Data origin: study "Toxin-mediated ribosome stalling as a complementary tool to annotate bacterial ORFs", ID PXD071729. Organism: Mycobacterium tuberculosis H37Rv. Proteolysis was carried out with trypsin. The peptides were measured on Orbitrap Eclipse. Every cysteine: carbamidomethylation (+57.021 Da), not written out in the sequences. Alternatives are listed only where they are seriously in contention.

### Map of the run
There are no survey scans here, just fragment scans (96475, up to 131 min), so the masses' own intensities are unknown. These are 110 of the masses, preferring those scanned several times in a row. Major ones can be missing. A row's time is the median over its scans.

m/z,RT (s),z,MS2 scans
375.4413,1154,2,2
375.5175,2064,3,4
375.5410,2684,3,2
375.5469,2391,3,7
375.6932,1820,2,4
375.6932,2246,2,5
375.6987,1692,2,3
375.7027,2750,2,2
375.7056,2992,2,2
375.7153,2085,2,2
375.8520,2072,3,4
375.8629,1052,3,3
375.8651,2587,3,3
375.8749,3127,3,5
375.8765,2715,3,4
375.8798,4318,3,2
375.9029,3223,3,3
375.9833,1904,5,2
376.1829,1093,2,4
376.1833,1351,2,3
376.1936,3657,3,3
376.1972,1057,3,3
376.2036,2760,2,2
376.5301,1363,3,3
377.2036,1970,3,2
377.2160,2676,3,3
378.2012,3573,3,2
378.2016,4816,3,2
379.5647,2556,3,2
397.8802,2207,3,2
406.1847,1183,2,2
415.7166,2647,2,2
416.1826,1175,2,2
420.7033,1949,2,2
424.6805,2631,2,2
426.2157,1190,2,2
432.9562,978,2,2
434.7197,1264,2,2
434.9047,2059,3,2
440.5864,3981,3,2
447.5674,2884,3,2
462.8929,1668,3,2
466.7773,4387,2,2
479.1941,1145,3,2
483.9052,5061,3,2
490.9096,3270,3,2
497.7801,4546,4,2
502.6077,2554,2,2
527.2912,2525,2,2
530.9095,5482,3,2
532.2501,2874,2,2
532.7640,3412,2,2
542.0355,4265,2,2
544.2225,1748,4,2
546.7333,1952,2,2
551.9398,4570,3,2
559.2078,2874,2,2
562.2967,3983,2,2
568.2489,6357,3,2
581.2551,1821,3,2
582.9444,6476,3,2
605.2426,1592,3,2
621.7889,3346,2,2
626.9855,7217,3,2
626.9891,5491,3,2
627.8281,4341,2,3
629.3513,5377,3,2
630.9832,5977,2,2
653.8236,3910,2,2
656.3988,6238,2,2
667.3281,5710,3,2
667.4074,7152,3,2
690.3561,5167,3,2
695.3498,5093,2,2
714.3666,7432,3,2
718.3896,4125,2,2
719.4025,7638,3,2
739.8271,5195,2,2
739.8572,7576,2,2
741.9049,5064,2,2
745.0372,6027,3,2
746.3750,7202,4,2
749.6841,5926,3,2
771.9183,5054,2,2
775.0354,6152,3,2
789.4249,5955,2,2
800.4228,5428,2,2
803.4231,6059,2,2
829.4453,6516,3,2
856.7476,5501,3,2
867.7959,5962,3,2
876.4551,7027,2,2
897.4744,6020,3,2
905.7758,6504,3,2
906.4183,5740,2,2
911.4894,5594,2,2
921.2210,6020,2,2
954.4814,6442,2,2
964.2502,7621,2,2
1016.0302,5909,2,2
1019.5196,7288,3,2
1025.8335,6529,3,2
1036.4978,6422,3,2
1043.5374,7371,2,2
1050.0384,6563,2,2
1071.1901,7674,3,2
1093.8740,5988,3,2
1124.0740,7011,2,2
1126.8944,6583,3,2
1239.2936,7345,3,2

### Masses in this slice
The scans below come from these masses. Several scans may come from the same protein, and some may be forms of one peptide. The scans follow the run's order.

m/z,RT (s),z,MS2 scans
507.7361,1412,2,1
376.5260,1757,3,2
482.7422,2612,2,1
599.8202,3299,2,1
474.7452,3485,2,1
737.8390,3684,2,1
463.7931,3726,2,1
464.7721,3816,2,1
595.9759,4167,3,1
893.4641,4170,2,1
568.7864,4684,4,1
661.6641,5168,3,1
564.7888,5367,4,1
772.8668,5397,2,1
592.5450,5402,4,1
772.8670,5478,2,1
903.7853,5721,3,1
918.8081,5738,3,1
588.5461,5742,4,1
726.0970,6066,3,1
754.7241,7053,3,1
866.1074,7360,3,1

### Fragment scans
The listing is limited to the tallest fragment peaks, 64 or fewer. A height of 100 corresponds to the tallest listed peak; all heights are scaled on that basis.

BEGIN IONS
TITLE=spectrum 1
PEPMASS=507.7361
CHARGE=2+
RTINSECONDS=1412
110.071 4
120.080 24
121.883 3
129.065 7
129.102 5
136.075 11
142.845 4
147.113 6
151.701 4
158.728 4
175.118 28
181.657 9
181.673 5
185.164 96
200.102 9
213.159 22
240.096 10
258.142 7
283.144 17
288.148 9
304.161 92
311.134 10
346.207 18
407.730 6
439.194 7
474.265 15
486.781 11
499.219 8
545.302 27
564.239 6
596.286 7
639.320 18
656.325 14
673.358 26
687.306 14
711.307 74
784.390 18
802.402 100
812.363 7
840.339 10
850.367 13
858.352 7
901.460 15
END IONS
Peptide: FYERDER (almost certain, 99%)
From: Glycogen phosphorylase (glgP, P9WMW1)
Annotated peaks:
175.118,y1
304.161,y2
288.148,y4 2+
311.134,b2
596.286,b4
711.307,b5
840.339,b6
687.306,y5-NH3
850.367,y6-NH3
283.144,a2
499.219,precursor-NH3 2+
564.239,internal YERD
120.080,F immonium
136.075,Y immonium
Probable co-eluting peptide: LVEQAQAQK (2+), giving y1 147.113, b2 213.159, y3 346.207, y4 474.265, y5 545.302, y6 673.358, y7 802.402

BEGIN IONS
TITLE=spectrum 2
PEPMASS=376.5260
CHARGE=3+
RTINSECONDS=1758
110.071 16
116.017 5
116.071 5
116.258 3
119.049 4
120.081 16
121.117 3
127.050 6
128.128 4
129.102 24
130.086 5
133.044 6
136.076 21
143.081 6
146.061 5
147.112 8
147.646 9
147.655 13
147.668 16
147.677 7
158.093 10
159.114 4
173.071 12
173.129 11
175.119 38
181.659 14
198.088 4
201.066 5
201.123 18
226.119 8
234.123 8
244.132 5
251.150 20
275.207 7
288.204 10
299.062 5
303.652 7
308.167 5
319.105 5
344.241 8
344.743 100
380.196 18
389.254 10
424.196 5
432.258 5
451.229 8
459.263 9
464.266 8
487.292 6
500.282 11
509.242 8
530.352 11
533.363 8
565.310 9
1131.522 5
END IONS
Peptide: LHEACQTLR (almost certain, 99%)
From: Probable endoribonuclease MazF2 (mazF2, P9WII1)
Annotated peaks:
175.119,y1
288.204,y2
389.254,y3
251.150,b2
380.196,b3
451.229,b4
226.119,b4 2+
158.093,y1-NH3
500.282,y4-NH3
110.071,H immonium
133.044,C(cam) immonium

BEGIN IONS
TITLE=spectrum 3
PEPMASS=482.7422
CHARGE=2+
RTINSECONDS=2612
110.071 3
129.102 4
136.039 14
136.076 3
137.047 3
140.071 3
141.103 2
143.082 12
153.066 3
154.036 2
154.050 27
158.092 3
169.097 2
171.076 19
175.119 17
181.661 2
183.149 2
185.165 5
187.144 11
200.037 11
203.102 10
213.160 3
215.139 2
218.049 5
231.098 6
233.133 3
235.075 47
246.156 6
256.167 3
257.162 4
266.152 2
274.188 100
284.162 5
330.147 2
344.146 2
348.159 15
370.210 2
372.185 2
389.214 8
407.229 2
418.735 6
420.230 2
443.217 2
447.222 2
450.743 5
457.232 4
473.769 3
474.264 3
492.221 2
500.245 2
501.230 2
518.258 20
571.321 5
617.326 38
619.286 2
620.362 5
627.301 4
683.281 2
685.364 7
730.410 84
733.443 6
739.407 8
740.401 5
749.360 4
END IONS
Peptide: SM[+15.9949]LVEDVR (almost certain, 99%)
From: Glycogen phosphorylase (glgP, P9WMW1)
Annotated peaks:
175.119,y1
274.188,y2
389.214,y3
518.258,y4
617.326,y5
730.410,y6
235.075,b2
348.159,b3
158.092,y1-NH3
257.162,y2-NH3
372.185,y3-NH3
500.245,y4-H2O
501.230,y4-NH3
171.076,b2-CH4SO
284.162,b3-CH4SO
330.147,b3-H2O
627.301,b6-CH4SO
450.743,precursor-CH4SO 2+
185.165,internal LV-CO
213.160,internal LV
344.146,internal VED
443.217,internal VEDV
457.232,internal LVED

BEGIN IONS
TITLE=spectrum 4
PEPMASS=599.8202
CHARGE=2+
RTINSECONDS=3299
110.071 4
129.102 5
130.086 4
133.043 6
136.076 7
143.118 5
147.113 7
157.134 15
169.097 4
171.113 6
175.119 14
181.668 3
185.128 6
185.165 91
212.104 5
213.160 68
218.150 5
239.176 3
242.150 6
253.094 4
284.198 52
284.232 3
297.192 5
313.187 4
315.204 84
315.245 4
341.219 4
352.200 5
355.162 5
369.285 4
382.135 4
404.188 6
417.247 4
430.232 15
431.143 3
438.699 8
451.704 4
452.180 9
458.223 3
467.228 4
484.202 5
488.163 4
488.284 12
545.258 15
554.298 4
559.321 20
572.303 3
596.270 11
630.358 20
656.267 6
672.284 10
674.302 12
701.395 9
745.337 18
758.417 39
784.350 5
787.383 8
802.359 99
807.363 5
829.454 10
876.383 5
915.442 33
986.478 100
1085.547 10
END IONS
Peptide: IVALGAEDDPAK (almost certain, 99%)
From: Glycogen phosphorylase (glgP, P9WMW1)
Annotated peaks:
147.113,y1
218.150,y2
315.204,y3
430.232,y4
545.258,y5
674.302,y6
745.337,y7
802.359,y8
915.442,y9
458.223,y9 2+
986.478,y10
1085.547,y11
213.160,b2
284.198,b3
129.102,y1-H2O
130.086,y1-NH3
297.192,y3-H2O
784.350,y8-H2O
185.165,a2
143.118,internal VA-CO
157.134,internal AL-CO
169.097,internal PA
171.113,internal VA
185.128,internal AL
242.150,internal ALG
313.187,internal ALGA
341.219,internal VALG
431.143,internal AEDD
Probable co-eluting peptide: TLHDEPNCAGAAAALER (3+), giving y1 175.119, b3 352.200, y3 417.247, b4 467.228, y4 488.284, y5 559.321, b5 596.270, y6 630.358, y7 701.395, y8 758.417, b7 807.363, y9 829.454

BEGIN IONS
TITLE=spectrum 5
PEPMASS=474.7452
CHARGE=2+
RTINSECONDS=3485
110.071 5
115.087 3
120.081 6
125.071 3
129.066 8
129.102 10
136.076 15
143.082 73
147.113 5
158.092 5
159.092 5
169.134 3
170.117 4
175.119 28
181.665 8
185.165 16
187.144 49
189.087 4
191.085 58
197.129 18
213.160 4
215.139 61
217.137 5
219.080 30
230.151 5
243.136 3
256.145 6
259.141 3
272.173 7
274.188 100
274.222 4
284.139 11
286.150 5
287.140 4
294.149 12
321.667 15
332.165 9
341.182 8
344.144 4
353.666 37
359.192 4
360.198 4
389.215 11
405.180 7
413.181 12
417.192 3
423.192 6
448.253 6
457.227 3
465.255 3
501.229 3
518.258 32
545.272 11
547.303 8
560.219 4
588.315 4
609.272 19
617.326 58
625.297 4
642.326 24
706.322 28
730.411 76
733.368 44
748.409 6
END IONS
Relative to scan 3, this peptide measures about 15.99 Da lighter. Recurring here: scan 3's y1, y2, y3, y4, y5 and y6. Shifted by that mass: that scan's b2 to 219.080, b3 to 332.165.
Peptide: SMLVEDVR (almost certain, 99%)
From: Glycogen phosphorylase (glgP, P9WMW1)
Annotated peaks:
175.119,y1
274.188,y2
389.215,y3
518.258,y4
617.326,y5
730.411,y6
219.080,b2
332.165,b3
158.092,y1-NH3
501.229,y4-NH3
191.085,a2
344.144,internal VED
457.227,internal LVED

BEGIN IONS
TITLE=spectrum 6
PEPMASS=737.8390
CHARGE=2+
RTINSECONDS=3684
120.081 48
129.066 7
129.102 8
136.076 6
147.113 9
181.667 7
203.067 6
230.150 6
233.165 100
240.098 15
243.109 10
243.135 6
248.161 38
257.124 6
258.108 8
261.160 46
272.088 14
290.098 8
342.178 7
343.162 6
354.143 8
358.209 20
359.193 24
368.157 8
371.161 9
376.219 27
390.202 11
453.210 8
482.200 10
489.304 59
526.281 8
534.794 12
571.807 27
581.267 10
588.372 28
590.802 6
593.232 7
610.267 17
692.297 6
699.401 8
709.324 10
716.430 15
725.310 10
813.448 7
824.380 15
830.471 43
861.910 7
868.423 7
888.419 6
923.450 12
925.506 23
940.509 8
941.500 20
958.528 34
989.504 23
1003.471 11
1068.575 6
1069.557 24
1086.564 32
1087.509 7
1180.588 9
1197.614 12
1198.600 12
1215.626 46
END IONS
Peptide: SDSVYVVDYDNAK (highly likely, 90%)
From: Probable conserved membrane protein (Rv3524, I6X7J6)
Annotated peaks:
147.113,y1
725.310,y6
824.380,y7
923.450,y8
203.067,b2
290.098,b3
129.102,y1-H2O
272.088,b3-H2O
136.076,Y immonium
Probable co-eluting peptide: FLEQQNQVLQTK (2+), giving y2 248.161, b2 261.160, y3 376.219, b3 390.202, y4 489.304, y5 588.372, y6 716.430, y7 830.471, b7 888.419, y8 958.528

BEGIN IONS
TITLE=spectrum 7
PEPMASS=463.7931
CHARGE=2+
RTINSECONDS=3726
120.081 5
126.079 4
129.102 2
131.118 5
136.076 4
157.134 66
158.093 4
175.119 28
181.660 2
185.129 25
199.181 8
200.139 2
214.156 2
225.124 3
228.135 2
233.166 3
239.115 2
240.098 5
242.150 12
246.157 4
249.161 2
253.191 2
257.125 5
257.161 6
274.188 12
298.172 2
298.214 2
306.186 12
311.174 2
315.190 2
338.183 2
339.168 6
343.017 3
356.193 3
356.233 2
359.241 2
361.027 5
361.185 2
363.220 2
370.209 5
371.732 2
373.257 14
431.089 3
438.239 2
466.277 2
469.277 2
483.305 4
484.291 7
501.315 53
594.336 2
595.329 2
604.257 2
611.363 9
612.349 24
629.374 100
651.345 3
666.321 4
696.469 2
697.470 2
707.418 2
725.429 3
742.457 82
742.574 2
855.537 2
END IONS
Peptide: ALIQQVVR (almost certain, 99%)
From: Glycogen phosphorylase (glgP, P9WMW1)
Annotated peaks:
175.119,y1
274.188,y2
373.257,y3
501.315,y4
629.374,y5
315.190,y5 2+
742.457,y6
371.732,y6 2+
855.537,y7
185.129,b2
298.214,b3
158.093,y1-NH3
257.161,y2-NH3
356.233,y3-NH3
483.305,y4-H2O
484.291,y4-NH3
612.349,y5-NH3
725.429,y6-NH3
363.220,y6-NH3 2+
157.134,a2
200.139,internal QV-CO
214.156,internal IQ-CO
228.135,internal QV
242.150,internal IQ
257.125,internal QQ
356.193,internal QQV
370.209,internal IQQ
469.277,internal IQQV

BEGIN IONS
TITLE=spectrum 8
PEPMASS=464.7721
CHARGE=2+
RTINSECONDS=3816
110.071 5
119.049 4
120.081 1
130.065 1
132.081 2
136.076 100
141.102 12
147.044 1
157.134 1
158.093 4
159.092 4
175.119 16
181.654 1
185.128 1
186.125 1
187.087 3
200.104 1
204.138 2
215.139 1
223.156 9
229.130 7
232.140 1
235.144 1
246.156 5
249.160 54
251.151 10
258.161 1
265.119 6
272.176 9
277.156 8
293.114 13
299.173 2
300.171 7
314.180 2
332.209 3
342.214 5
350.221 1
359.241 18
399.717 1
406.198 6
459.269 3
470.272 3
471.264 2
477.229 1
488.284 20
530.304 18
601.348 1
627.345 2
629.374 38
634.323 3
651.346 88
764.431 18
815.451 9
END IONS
Peptide: IWVAQVGR (almost certain, 99%)
From: Glycogen phosphorylase (glgP, P9WMW1)
Annotated peaks:
175.119,y1
232.140,y2
459.269,y4
530.304,y5
629.374,y6
815.451,y7
300.171,b2
470.272,b4
158.093,y1-NH3
314.180,y3-NH3
399.717,y7-NH3 2+
272.176,a2
299.173,internal VAQ
159.092,W immonium
Probable co-eluting peptide: YLYEIAR (2+), giving y2 246.156, b2 277.156, y3 359.241, y4 488.284, y5 651.346, y6 764.431

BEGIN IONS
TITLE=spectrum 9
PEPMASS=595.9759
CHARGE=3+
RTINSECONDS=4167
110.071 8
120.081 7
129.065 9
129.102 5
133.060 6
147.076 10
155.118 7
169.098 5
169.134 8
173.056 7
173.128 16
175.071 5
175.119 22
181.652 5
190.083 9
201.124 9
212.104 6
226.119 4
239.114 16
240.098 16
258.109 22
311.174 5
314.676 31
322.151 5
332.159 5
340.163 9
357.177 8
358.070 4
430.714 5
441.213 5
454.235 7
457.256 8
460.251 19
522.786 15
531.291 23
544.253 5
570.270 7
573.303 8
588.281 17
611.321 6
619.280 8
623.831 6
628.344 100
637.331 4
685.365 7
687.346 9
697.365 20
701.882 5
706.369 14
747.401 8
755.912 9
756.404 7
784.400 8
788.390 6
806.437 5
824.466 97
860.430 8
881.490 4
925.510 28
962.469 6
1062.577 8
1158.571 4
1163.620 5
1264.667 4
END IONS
Peptide: SSTVFTTHTPVPAGIDR (almost certain, 99%)
From: Glycogen phosphorylase (glgP, P9WMW1)
Annotated peaks:
175.119,y1
460.251,y4
531.291,y5
628.344,y6
314.676,y6 2+
824.466,y8
925.510,y9
1062.577,y10
1163.620,y11
1264.667,y12
706.369,y13 2+
755.912,y14 2+
806.437,y15 2+
175.071,b2
962.469,b9
1158.571,b11
611.321,y6-NH3
522.786,y10-H2O 2+
573.303,y11-H2O 2+
623.831,y12-H2O 2+
697.365,y13-H2O 2+
747.401,y14-NH3 2+
258.109,b3-H2O
357.177,b4-H2O
147.076,a2
129.065,internal AG
169.098,internal PA
173.128,internal TV-CO
201.124,internal TV
226.119,internal PAG
239.114,internal TH
322.151,internal TTH-H2O
340.163,internal TTH
441.213,internal TTHT
110.071,H immonium
120.081,F immonium

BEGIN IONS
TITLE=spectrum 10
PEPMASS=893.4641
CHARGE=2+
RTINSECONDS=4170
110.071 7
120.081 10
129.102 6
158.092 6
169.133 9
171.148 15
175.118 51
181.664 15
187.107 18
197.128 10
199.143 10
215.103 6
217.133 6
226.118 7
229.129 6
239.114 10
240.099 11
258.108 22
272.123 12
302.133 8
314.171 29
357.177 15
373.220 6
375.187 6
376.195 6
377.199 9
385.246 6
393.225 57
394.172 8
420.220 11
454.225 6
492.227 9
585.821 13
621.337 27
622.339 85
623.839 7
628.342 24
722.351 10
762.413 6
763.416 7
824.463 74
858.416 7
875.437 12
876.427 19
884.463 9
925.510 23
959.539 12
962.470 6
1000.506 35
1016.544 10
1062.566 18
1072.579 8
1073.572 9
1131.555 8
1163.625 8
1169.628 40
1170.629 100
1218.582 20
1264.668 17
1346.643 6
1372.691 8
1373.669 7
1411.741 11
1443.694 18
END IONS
Same neutral mass as scan 9, at another charge and at about the same time. Shared peaks include scan 9's b9, y1, y6, y8, y9, y10, y11 and y12.
Peptide: SSTVFTTHTPVPAGIDR (almost certain, 99%)
From: Glycogen phosphorylase (glgP, P9WMW1)
Annotated peaks:
175.118,y1
628.342,y6
824.463,y8
925.510,y9
1062.566,y10
1163.625,y11
1264.668,y12
1411.741,y13
375.187,b4
962.470,b9
158.092,y1-NH3
623.839,y12-H2O 2+
258.108,b3-H2O
357.177,b4-H2O
884.463,precursor-H2O 2+
226.118,internal PAG
110.071,H immonium
120.081,F immonium
Probable co-eluting peptide: VPFPQSMPTQETAPTR (2+), giving b2 197.128, y3 373.220, y9 1000.506, y10 1131.555, y11 1218.582, y12 1346.643, y13 1443.694

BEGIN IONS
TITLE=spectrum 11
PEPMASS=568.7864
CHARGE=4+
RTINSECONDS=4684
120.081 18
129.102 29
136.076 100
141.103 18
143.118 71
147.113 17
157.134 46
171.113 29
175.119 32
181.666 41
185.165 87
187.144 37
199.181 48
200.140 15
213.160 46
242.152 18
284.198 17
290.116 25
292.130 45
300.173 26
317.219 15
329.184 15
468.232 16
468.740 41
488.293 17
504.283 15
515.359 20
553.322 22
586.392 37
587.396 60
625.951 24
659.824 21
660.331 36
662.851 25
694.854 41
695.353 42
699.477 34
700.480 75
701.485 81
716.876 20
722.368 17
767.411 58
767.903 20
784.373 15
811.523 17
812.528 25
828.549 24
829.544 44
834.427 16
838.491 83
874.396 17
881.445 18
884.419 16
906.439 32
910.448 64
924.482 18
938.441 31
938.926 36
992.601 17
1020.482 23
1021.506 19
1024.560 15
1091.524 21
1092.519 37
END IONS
Peptide: IVALGAEDDPAKFNM[+15.9949]AHMGLR (about even, 50%) / IVALGAEDDPAKFNMAHM[+15.9949]GLR (about even, 40%)
Positional isomers that this scan does not fully resolve.
From: Glycogen phosphorylase (glgP, P9WMW1)
Annotated peaks (top candidate):
175.119,y1
1092.519,y9
694.854,y12 2+
874.396,y15 2+
938.441,y17 2+
625.951,y17 3+
213.160,b2
284.198,b3
884.419,b9
881.445,y8-CH4SO
662.851,y12-CH4SO 2+
185.165,a2
120.081,F immonium
695.353,y12 2+ isotope
Probable co-eluting peptide: GSYQIAVVGLK (2+), giving y1 147.113, y3 317.219, y5 515.359, y6 586.392, y7 699.477

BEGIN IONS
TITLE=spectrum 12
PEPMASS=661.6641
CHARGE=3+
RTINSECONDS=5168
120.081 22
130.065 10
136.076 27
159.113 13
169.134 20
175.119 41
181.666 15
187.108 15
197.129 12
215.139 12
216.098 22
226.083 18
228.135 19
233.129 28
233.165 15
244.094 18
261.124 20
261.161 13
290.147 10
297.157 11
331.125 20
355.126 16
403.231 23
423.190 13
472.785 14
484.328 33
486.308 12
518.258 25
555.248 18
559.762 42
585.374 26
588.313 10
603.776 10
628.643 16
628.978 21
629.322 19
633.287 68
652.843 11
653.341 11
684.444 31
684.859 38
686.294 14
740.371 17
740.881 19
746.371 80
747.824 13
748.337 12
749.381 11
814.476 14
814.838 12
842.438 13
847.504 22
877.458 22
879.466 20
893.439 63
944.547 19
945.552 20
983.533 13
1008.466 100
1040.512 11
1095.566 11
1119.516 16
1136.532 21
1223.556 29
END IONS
Peptide: VPSDCVVNFDNIHTLPR (about even, 60%)
From: Probable endoribonuclease MazF2 (mazF2, P9WII1), if the peptide is right
Annotated peaks:
175.119,y1
486.308,y4
628.643,y16 3+
197.129,b2
1095.566,y9-NH3
169.134,a2
120.081,F immonium
628.978,y16 3+ isotope
Probable co-eluting peptide: VSQDFLDDLDR (2+), giving b2 187.108, y2 290.147, y3 403.231, y4 518.258, y5 633.287, y6 746.371, y7 893.439, y8 1008.466, y10 1223.556

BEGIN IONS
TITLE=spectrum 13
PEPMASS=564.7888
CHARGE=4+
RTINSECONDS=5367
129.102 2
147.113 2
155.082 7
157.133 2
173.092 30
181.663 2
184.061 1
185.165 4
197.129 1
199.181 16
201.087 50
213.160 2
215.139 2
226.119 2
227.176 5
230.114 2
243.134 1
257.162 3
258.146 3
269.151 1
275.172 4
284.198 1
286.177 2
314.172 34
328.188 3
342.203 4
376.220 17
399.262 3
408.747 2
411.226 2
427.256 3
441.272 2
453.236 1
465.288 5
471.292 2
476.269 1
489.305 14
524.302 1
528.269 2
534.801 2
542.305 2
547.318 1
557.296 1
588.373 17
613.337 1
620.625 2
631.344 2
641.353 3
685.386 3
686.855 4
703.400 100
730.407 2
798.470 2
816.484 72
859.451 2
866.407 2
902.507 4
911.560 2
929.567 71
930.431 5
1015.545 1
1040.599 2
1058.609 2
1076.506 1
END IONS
Peptide: IVALGAEDDPAKFNMAHMGLR (highly likely, 90%)
From: Glycogen phosphorylase (glgP, P9WMW1)
Annotated peaks:
476.269,y4
1076.506,y9
686.855,y12 2+
866.407,y15 2+
930.431,y17 2+
620.625,y17 3+
213.160,b2
284.198,b3
185.165,a2
Probable co-eluting peptide: AELIDVLTQK (2+), giving y1 147.113, b2 201.087, y2 275.172, b3 314.172, y3 376.220, b4 427.256, y4 489.305, y5 588.373, b6 641.353, y6 703.400, y7 816.484, y8 929.567, y9 1058.609

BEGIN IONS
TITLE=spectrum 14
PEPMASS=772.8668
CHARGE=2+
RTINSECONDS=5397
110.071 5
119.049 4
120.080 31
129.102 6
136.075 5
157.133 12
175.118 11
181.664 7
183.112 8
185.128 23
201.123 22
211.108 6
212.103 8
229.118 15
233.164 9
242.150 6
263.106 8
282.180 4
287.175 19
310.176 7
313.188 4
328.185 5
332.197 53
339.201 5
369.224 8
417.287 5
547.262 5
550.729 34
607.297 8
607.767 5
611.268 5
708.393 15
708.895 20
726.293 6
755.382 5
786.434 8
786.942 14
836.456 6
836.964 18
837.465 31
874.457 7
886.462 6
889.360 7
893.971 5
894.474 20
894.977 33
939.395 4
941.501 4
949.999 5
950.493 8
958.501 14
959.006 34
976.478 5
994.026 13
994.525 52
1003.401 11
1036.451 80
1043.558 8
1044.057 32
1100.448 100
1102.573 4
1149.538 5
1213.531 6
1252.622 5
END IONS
Peptide: IAFLPNYDM[+15.9949]SMAR (about even, 50%) / IAFLPNYDMSM[+15.9949]AR (about even, 45%)
Positional isomers that this scan does not fully resolve.
From: Glycogen phosphorylase (glgP, P9WMW1)
Annotated peaks (top candidate):
175.118,y1
611.268,y5
726.293,y6
889.360,y7
1003.401,y8
1100.448,y9
550.729,y9 2+
1213.531,y10
185.128,b2
332.197,b3
547.262,y5-CH4SO
939.395,y8-CH4SO
1036.451,y9-CH4SO
1149.538,y10-CH4SO
157.133,a2
120.080,F immonium
136.075,Y immonium

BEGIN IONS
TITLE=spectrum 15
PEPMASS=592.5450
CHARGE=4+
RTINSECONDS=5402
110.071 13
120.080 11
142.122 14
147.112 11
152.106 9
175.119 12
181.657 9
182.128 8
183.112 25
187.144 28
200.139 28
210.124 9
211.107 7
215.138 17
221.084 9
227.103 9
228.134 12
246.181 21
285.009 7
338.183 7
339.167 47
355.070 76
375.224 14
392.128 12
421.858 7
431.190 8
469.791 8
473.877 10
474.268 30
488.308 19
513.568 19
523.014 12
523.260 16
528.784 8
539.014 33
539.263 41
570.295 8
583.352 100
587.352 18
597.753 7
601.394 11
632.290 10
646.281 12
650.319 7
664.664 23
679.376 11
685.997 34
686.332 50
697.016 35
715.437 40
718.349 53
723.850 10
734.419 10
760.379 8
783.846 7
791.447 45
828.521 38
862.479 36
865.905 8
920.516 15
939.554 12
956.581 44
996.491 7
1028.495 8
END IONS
Peptide: LTPPEVFHM[+15.9949]NEGHAGFLGIER (almost certain, 99%)
From: Glycogen phosphorylase (glgP, P9WMW1)
Annotated peaks:
175.119,y1
474.268,y4
587.352,y5
734.419,y6
791.447,y7
862.479,y8
528.784,y10 2+
650.319,y12 2+
723.850,y13 2+
865.905,y15 2+
1028.495,y18 2+
685.997,y18 3+
718.349,y19 3+
539.014,y19 4+
215.138,b2
783.846,y14-NH3 2+
996.491,y18-CH4SO 2+
187.144,a2
570.295,internal PPEVF
110.071,H immonium
120.080,F immonium
539.263,y19 4+ isotope
686.332,y18 3+ isotope
Probable co-eluting peptide: QVQLNILEVK (2+), giving y1 147.112, b2 228.134, y2 246.181, y3 375.224, y4 488.308, y5 601.394, y6 715.437, y7 828.521, y8 956.581

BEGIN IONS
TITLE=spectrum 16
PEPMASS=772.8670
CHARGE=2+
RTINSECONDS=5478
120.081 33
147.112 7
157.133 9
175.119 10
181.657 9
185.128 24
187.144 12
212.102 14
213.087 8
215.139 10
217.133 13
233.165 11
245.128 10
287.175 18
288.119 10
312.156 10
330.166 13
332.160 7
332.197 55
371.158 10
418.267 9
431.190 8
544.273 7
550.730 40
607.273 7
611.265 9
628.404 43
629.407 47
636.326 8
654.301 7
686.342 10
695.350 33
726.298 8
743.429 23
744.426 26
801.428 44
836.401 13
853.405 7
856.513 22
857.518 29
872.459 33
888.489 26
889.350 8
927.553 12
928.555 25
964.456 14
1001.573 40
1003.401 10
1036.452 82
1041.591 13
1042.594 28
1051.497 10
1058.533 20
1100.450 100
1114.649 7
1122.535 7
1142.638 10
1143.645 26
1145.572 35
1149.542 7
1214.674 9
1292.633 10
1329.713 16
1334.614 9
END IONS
Peptide: IAFLPNYDM[+15.9949]SMAR (about even, 55%) / IAFLPNYDMSM[+15.9949]AR (about even, 45%)
Positional isomers that this scan does not fully resolve.
From: Glycogen phosphorylase (glgP, P9WMW1)
Annotated peaks (top candidate):
175.119,y1
611.265,y5
726.298,y6
889.350,y7
1003.401,y8
1100.450,y9
550.730,y9 2+
607.273,y10 2+
185.128,b2
332.197,b3
1036.452,y9-CH4SO
1149.542,y10-CH4SO
801.428,b7-H2O
157.133,a2
120.081,F immonium
Probable co-eluting peptide: ITDATNAIDPLSAIK (2+), giving y1 147.112, b2 215.139, b3 330.166, y4 418.267, y6 628.404, y7 743.429, y8 856.513, y9 927.553, y10 1041.591, y11 1142.638

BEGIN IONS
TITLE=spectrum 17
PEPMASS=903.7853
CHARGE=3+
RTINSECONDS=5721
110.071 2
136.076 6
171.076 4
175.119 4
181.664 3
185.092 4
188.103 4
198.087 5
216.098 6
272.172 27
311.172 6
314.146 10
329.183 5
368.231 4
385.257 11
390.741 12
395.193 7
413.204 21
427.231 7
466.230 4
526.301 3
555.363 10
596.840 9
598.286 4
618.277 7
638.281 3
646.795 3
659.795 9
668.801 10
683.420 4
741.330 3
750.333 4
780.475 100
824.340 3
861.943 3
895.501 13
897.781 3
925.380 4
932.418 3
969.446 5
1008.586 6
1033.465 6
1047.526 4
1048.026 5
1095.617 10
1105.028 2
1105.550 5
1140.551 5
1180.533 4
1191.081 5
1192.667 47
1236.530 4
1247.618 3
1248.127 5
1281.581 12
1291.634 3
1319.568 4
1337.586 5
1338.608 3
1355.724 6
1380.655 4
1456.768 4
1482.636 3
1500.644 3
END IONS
Peptide: QSLTADGWQHETYPSLDPQGLPLR (almost certain, 98%)
From: Glycogen phosphorylase (glgP, P9WMW1)
Annotated peaks:
175.119,y1
385.257,y3
555.363,y5
683.420,y6
780.475,y7
390.741,y7 2+
895.501,y8
1008.586,y9
1095.617,y10
1192.667,y11
596.840,y11 2+
1355.724,y12
1456.768,y13
861.943,y15 2+
1047.526,y18 2+
1105.028,y19 2+
1140.551,y20 2+
1191.081,y21 2+
1247.618,y22 2+
216.098,b2
329.183,b3
368.231,y3-NH3
198.087,b2-H2O
311.172,b3-H2O
413.204,b4-NH3
598.286,b6-H2O
969.446,b9-H2O
1236.530,b11-NH3
618.277,b11-H2O 2+
1337.586,b12-NH3
668.801,b12-H2O 2+
1500.644,b13-NH3
750.333,b13-H2O 2+
188.103,a2
897.781,precursor-H2O 3+
185.092,internal PS
110.071,H immonium
136.076,Y immonium
1048.026,y18 2+ isotope
1248.127,y22 2+ isotope
Probable co-eluting peptide: NAQLVTFTAMDIDDPR (2+), giving y2 272.172, b3 314.146, b4 427.231, b5 526.301, y8 932.418, y9 1033.465, y10 1180.533, y11 1281.581, y12 1380.655

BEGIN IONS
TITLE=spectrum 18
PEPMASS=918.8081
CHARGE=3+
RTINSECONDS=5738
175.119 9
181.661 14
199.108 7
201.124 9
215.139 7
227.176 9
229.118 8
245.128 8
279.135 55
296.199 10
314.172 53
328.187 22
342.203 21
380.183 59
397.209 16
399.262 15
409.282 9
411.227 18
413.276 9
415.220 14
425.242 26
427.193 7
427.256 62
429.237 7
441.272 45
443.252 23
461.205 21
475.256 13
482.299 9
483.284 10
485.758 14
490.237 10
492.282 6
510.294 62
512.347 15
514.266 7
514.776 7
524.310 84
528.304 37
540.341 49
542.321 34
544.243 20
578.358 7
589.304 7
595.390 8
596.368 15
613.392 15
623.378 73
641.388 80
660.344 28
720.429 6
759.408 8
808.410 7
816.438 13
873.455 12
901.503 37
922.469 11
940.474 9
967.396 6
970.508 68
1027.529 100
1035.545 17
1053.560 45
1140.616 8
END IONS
Peptide: LPAGSNTPTTLPFTDTIGPGGVAVNSNR (highly likely, 90%)
From: Probable conserved membrane protein (Rv3524, I6X7J6)
Annotated peaks:
175.119,y1
490.237,y4
589.304,y5
660.344,y6
759.408,y7
816.438,y8
873.455,y9
970.508,y10
485.758,y10 2+
1027.529,y11
514.266,y11 2+
1140.616,y12
940.474,b10
1053.560,b11
922.469,b10-H2O
1035.545,b11-H2O
427.193,internal PAGSN
461.205,internal PFTD
510.294,internal PTTLP

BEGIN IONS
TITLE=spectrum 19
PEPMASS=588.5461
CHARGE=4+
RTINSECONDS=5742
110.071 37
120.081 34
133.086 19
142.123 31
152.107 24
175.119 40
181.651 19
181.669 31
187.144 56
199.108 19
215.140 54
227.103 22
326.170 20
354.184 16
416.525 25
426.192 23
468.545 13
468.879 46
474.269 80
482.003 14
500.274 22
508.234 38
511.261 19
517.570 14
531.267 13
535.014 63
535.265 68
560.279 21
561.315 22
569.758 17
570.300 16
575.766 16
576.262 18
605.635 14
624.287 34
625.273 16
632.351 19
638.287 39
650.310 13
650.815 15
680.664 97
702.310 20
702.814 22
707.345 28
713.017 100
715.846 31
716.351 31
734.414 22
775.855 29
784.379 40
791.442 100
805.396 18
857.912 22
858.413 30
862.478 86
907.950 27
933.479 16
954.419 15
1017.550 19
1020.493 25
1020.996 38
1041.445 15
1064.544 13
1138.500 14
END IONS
Against scan 15, this peptide measures about 16.00 Da lighter. Shared peaks include scan 15's b2, y1, y4, y6, y7 and y8. Shifted by that mass, divided by the ion's charge: scan 15's y13 2+ to 715.846, y15 2+ to 857.912, y18 2+ to 1020.493, y18 3+ to 680.664, y19 3+ to 713.017.
Peptide: LTPPEVFHMNEGHAGFLGIER (almost certain, 99%)
From: Glycogen phosphorylase (glgP, P9WMW1)
Annotated peaks:
175.119,y1
474.269,y4
734.414,y6
791.442,y7
862.478,y8
500.274,y9 2+
715.846,y13 2+
784.379,y14 2+
857.912,y15 2+
1020.493,y18 2+
680.664,y18 3+
713.017,y19 3+
535.014,y19 4+
560.279,y20 4+
215.140,b2
775.855,y14-NH3 2+
187.144,a2
199.108,internal TP
227.103,internal PE
326.170,internal PEV
110.071,H immonium
120.081,F immonium
535.265,y19 4+ isotope
716.351,y13 2+ isotope
858.413,y15 2+ isotope
1020.996,y18 2+ isotope

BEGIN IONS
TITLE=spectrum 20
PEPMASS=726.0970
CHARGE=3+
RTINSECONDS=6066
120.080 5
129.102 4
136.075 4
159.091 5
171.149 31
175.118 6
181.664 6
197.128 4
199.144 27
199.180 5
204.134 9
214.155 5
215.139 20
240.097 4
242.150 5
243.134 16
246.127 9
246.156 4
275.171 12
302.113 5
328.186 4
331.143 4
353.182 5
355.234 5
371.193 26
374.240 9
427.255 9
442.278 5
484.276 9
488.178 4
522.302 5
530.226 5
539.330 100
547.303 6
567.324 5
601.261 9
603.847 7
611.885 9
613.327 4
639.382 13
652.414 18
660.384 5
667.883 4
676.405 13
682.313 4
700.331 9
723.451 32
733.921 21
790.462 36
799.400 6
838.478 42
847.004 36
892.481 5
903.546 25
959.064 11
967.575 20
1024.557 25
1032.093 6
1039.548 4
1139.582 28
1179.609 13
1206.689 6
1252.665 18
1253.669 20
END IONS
Peptide: LEQLLLDEQRPIQLIVAGK (almost certain, 99%)
From: Glycogen phosphorylase (glgP, P9WMW1)
Annotated peaks:
204.134,y2
275.171,y3
374.240,y4
611.885,y11 2+
676.405,y12 2+
733.921,y13 2+
790.462,y14 2+
847.004,y15 2+
903.546,y16 2+
967.575,y17 2+
1032.093,y18 2+
243.134,b2
371.193,b3
484.276,b4
129.102,y1-H2O
959.064,y17-NH3 2+
353.182,b3-H2O
215.139,a2
355.234,internal QLL
Probable co-eluting peptide: VVLDWDALPPVAR (2+), giving y1 175.118, b2 199.144, y2 246.156, b4 427.255, y4 442.278, y5 539.330, y6 652.414, y7 723.451, b7 799.400, y8 838.478, y9 1024.557, y10 1139.582, y11 1252.665

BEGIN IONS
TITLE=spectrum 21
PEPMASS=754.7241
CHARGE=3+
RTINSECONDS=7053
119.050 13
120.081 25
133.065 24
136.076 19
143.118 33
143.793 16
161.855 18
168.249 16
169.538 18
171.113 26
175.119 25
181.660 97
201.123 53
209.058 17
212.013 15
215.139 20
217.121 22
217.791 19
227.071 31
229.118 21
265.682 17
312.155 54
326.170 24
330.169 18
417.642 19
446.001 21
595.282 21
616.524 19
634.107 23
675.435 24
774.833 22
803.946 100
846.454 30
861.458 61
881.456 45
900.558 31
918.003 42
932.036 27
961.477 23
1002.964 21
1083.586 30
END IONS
Peptide: no peptide assigned

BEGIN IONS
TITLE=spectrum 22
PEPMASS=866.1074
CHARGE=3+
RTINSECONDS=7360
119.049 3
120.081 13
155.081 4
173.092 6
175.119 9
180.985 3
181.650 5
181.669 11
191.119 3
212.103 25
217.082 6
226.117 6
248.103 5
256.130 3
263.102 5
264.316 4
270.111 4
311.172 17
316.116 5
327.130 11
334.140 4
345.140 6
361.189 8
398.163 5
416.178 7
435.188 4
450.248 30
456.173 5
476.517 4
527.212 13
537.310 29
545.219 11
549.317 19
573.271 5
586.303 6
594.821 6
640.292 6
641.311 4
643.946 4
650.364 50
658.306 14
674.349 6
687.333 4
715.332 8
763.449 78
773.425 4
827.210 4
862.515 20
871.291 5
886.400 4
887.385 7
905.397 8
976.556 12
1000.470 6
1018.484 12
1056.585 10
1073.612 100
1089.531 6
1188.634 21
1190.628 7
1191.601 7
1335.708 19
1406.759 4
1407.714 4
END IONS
Peptide: GATDAELGW[+3.9949]IATAFDPNVLTVGFAR (highly likely, 90%)
From: Glycogen phosphorylase (glgP, P9WMW1)
Annotated peaks:
175.119,y1
450.248,y4
549.317,y5
650.364,y6
763.449,y7
862.515,y8
976.556,y9
1073.612,y10
537.310,y10 2+
1188.634,y11
594.821,y11 2+
1335.708,y12
1406.759,y13
345.140,b4
416.178,b5
545.219,b6
658.306,b7
715.332,b8
905.397,b9
1018.484,b10
1089.531,b11
1056.585,y10-NH3
586.303,y11-NH3 2+
212.103,b3-H2O
327.130,b4-H2O
398.163,b5-H2O
527.212,b6-H2O
640.292,b7-H2O
887.385,b9-H2O
1000.470,b10-H2O
687.333,a8
155.081,internal AT-H2O
173.092,internal AT
217.082,internal TD
248.103,internal GW[+3.9949]
263.102,internal FD
311.172,internal PNV
316.116,internal DAE
334.140,internal AFD
361.189,internal LGW[+3.9949]
435.188,internal TAFD
120.081,F immonium

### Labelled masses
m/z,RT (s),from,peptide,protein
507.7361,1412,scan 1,FYERDER,glgP
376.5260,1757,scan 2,LHEACQTLR,mazF2
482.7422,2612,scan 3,SM[+15.9949]LVEDVR,glgP
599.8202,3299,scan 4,IVALGAEDDPAK,glgP
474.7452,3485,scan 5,SMLVEDVR,glgP
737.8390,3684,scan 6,SDSVYVVDYDNAK,Probable conserved membrane protein (I6X7J6)
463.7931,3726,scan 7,ALIQQVVR,glgP
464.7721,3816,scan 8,IWVAQVGR,glgP
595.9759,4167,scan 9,SSTVFTTHTPVPAGIDR,glgP
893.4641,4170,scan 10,SSTVFTTHTPVPAGIDR,glgP
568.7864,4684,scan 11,IVALGAEDDPAKFNM[+15.9949]AHMGLR (site uncertain),glgP
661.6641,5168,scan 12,VPSDCVVNFDNIHTLPR (uncertain),"mazF2, if the peptide is right"
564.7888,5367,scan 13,IVALGAEDDPAKFNMAHMGLR,glgP
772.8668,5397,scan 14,IAFLPNYDM[+15.9949]SMAR (site uncertain),glgP
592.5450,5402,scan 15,LTPPEVFHM[+15.9949]NEGHAGFLGIER,glgP
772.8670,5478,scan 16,IAFLPNYDM[+15.9949]SMAR (site uncertain),glgP
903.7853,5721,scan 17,QSLTADGWQHETYPSLDPQGLPLR,glgP
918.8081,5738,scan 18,LPAGSNTPTTLPFTDTIGPGGVAVNSNR,Probable conserved membrane protein (I6X7J6)
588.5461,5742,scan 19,LTPPEVFHMNEGHAGFLGIER,glgP
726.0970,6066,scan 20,LEQLLLDEQRPIQLIVAGK,glgP
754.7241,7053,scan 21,no label,-
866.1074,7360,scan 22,GATDAELGW[+3.9949]IATAFDPNVLTVGFAR,glgP

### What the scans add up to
- Scans 1, 3, 4, 5, 7, 8, 9, 10, 11, 13, 14, 15, 16, 17, 19, 20 and 22: 12 peptides of Glycogen phosphorylase (glgP, P9WMW1). These scans cover residues 165-188, 214-221, 277-297, 318-334, 364-384, 474-481, 492-516, 534-552, 562-569, 580-592 and 678-684 of its 863 residues.
- Scans 6 and 18: 2 peptides of Probable conserved membrane protein (Rv3524, I6X7J6). These scans cover residues 131-158 and 199-211 of its 343 residues.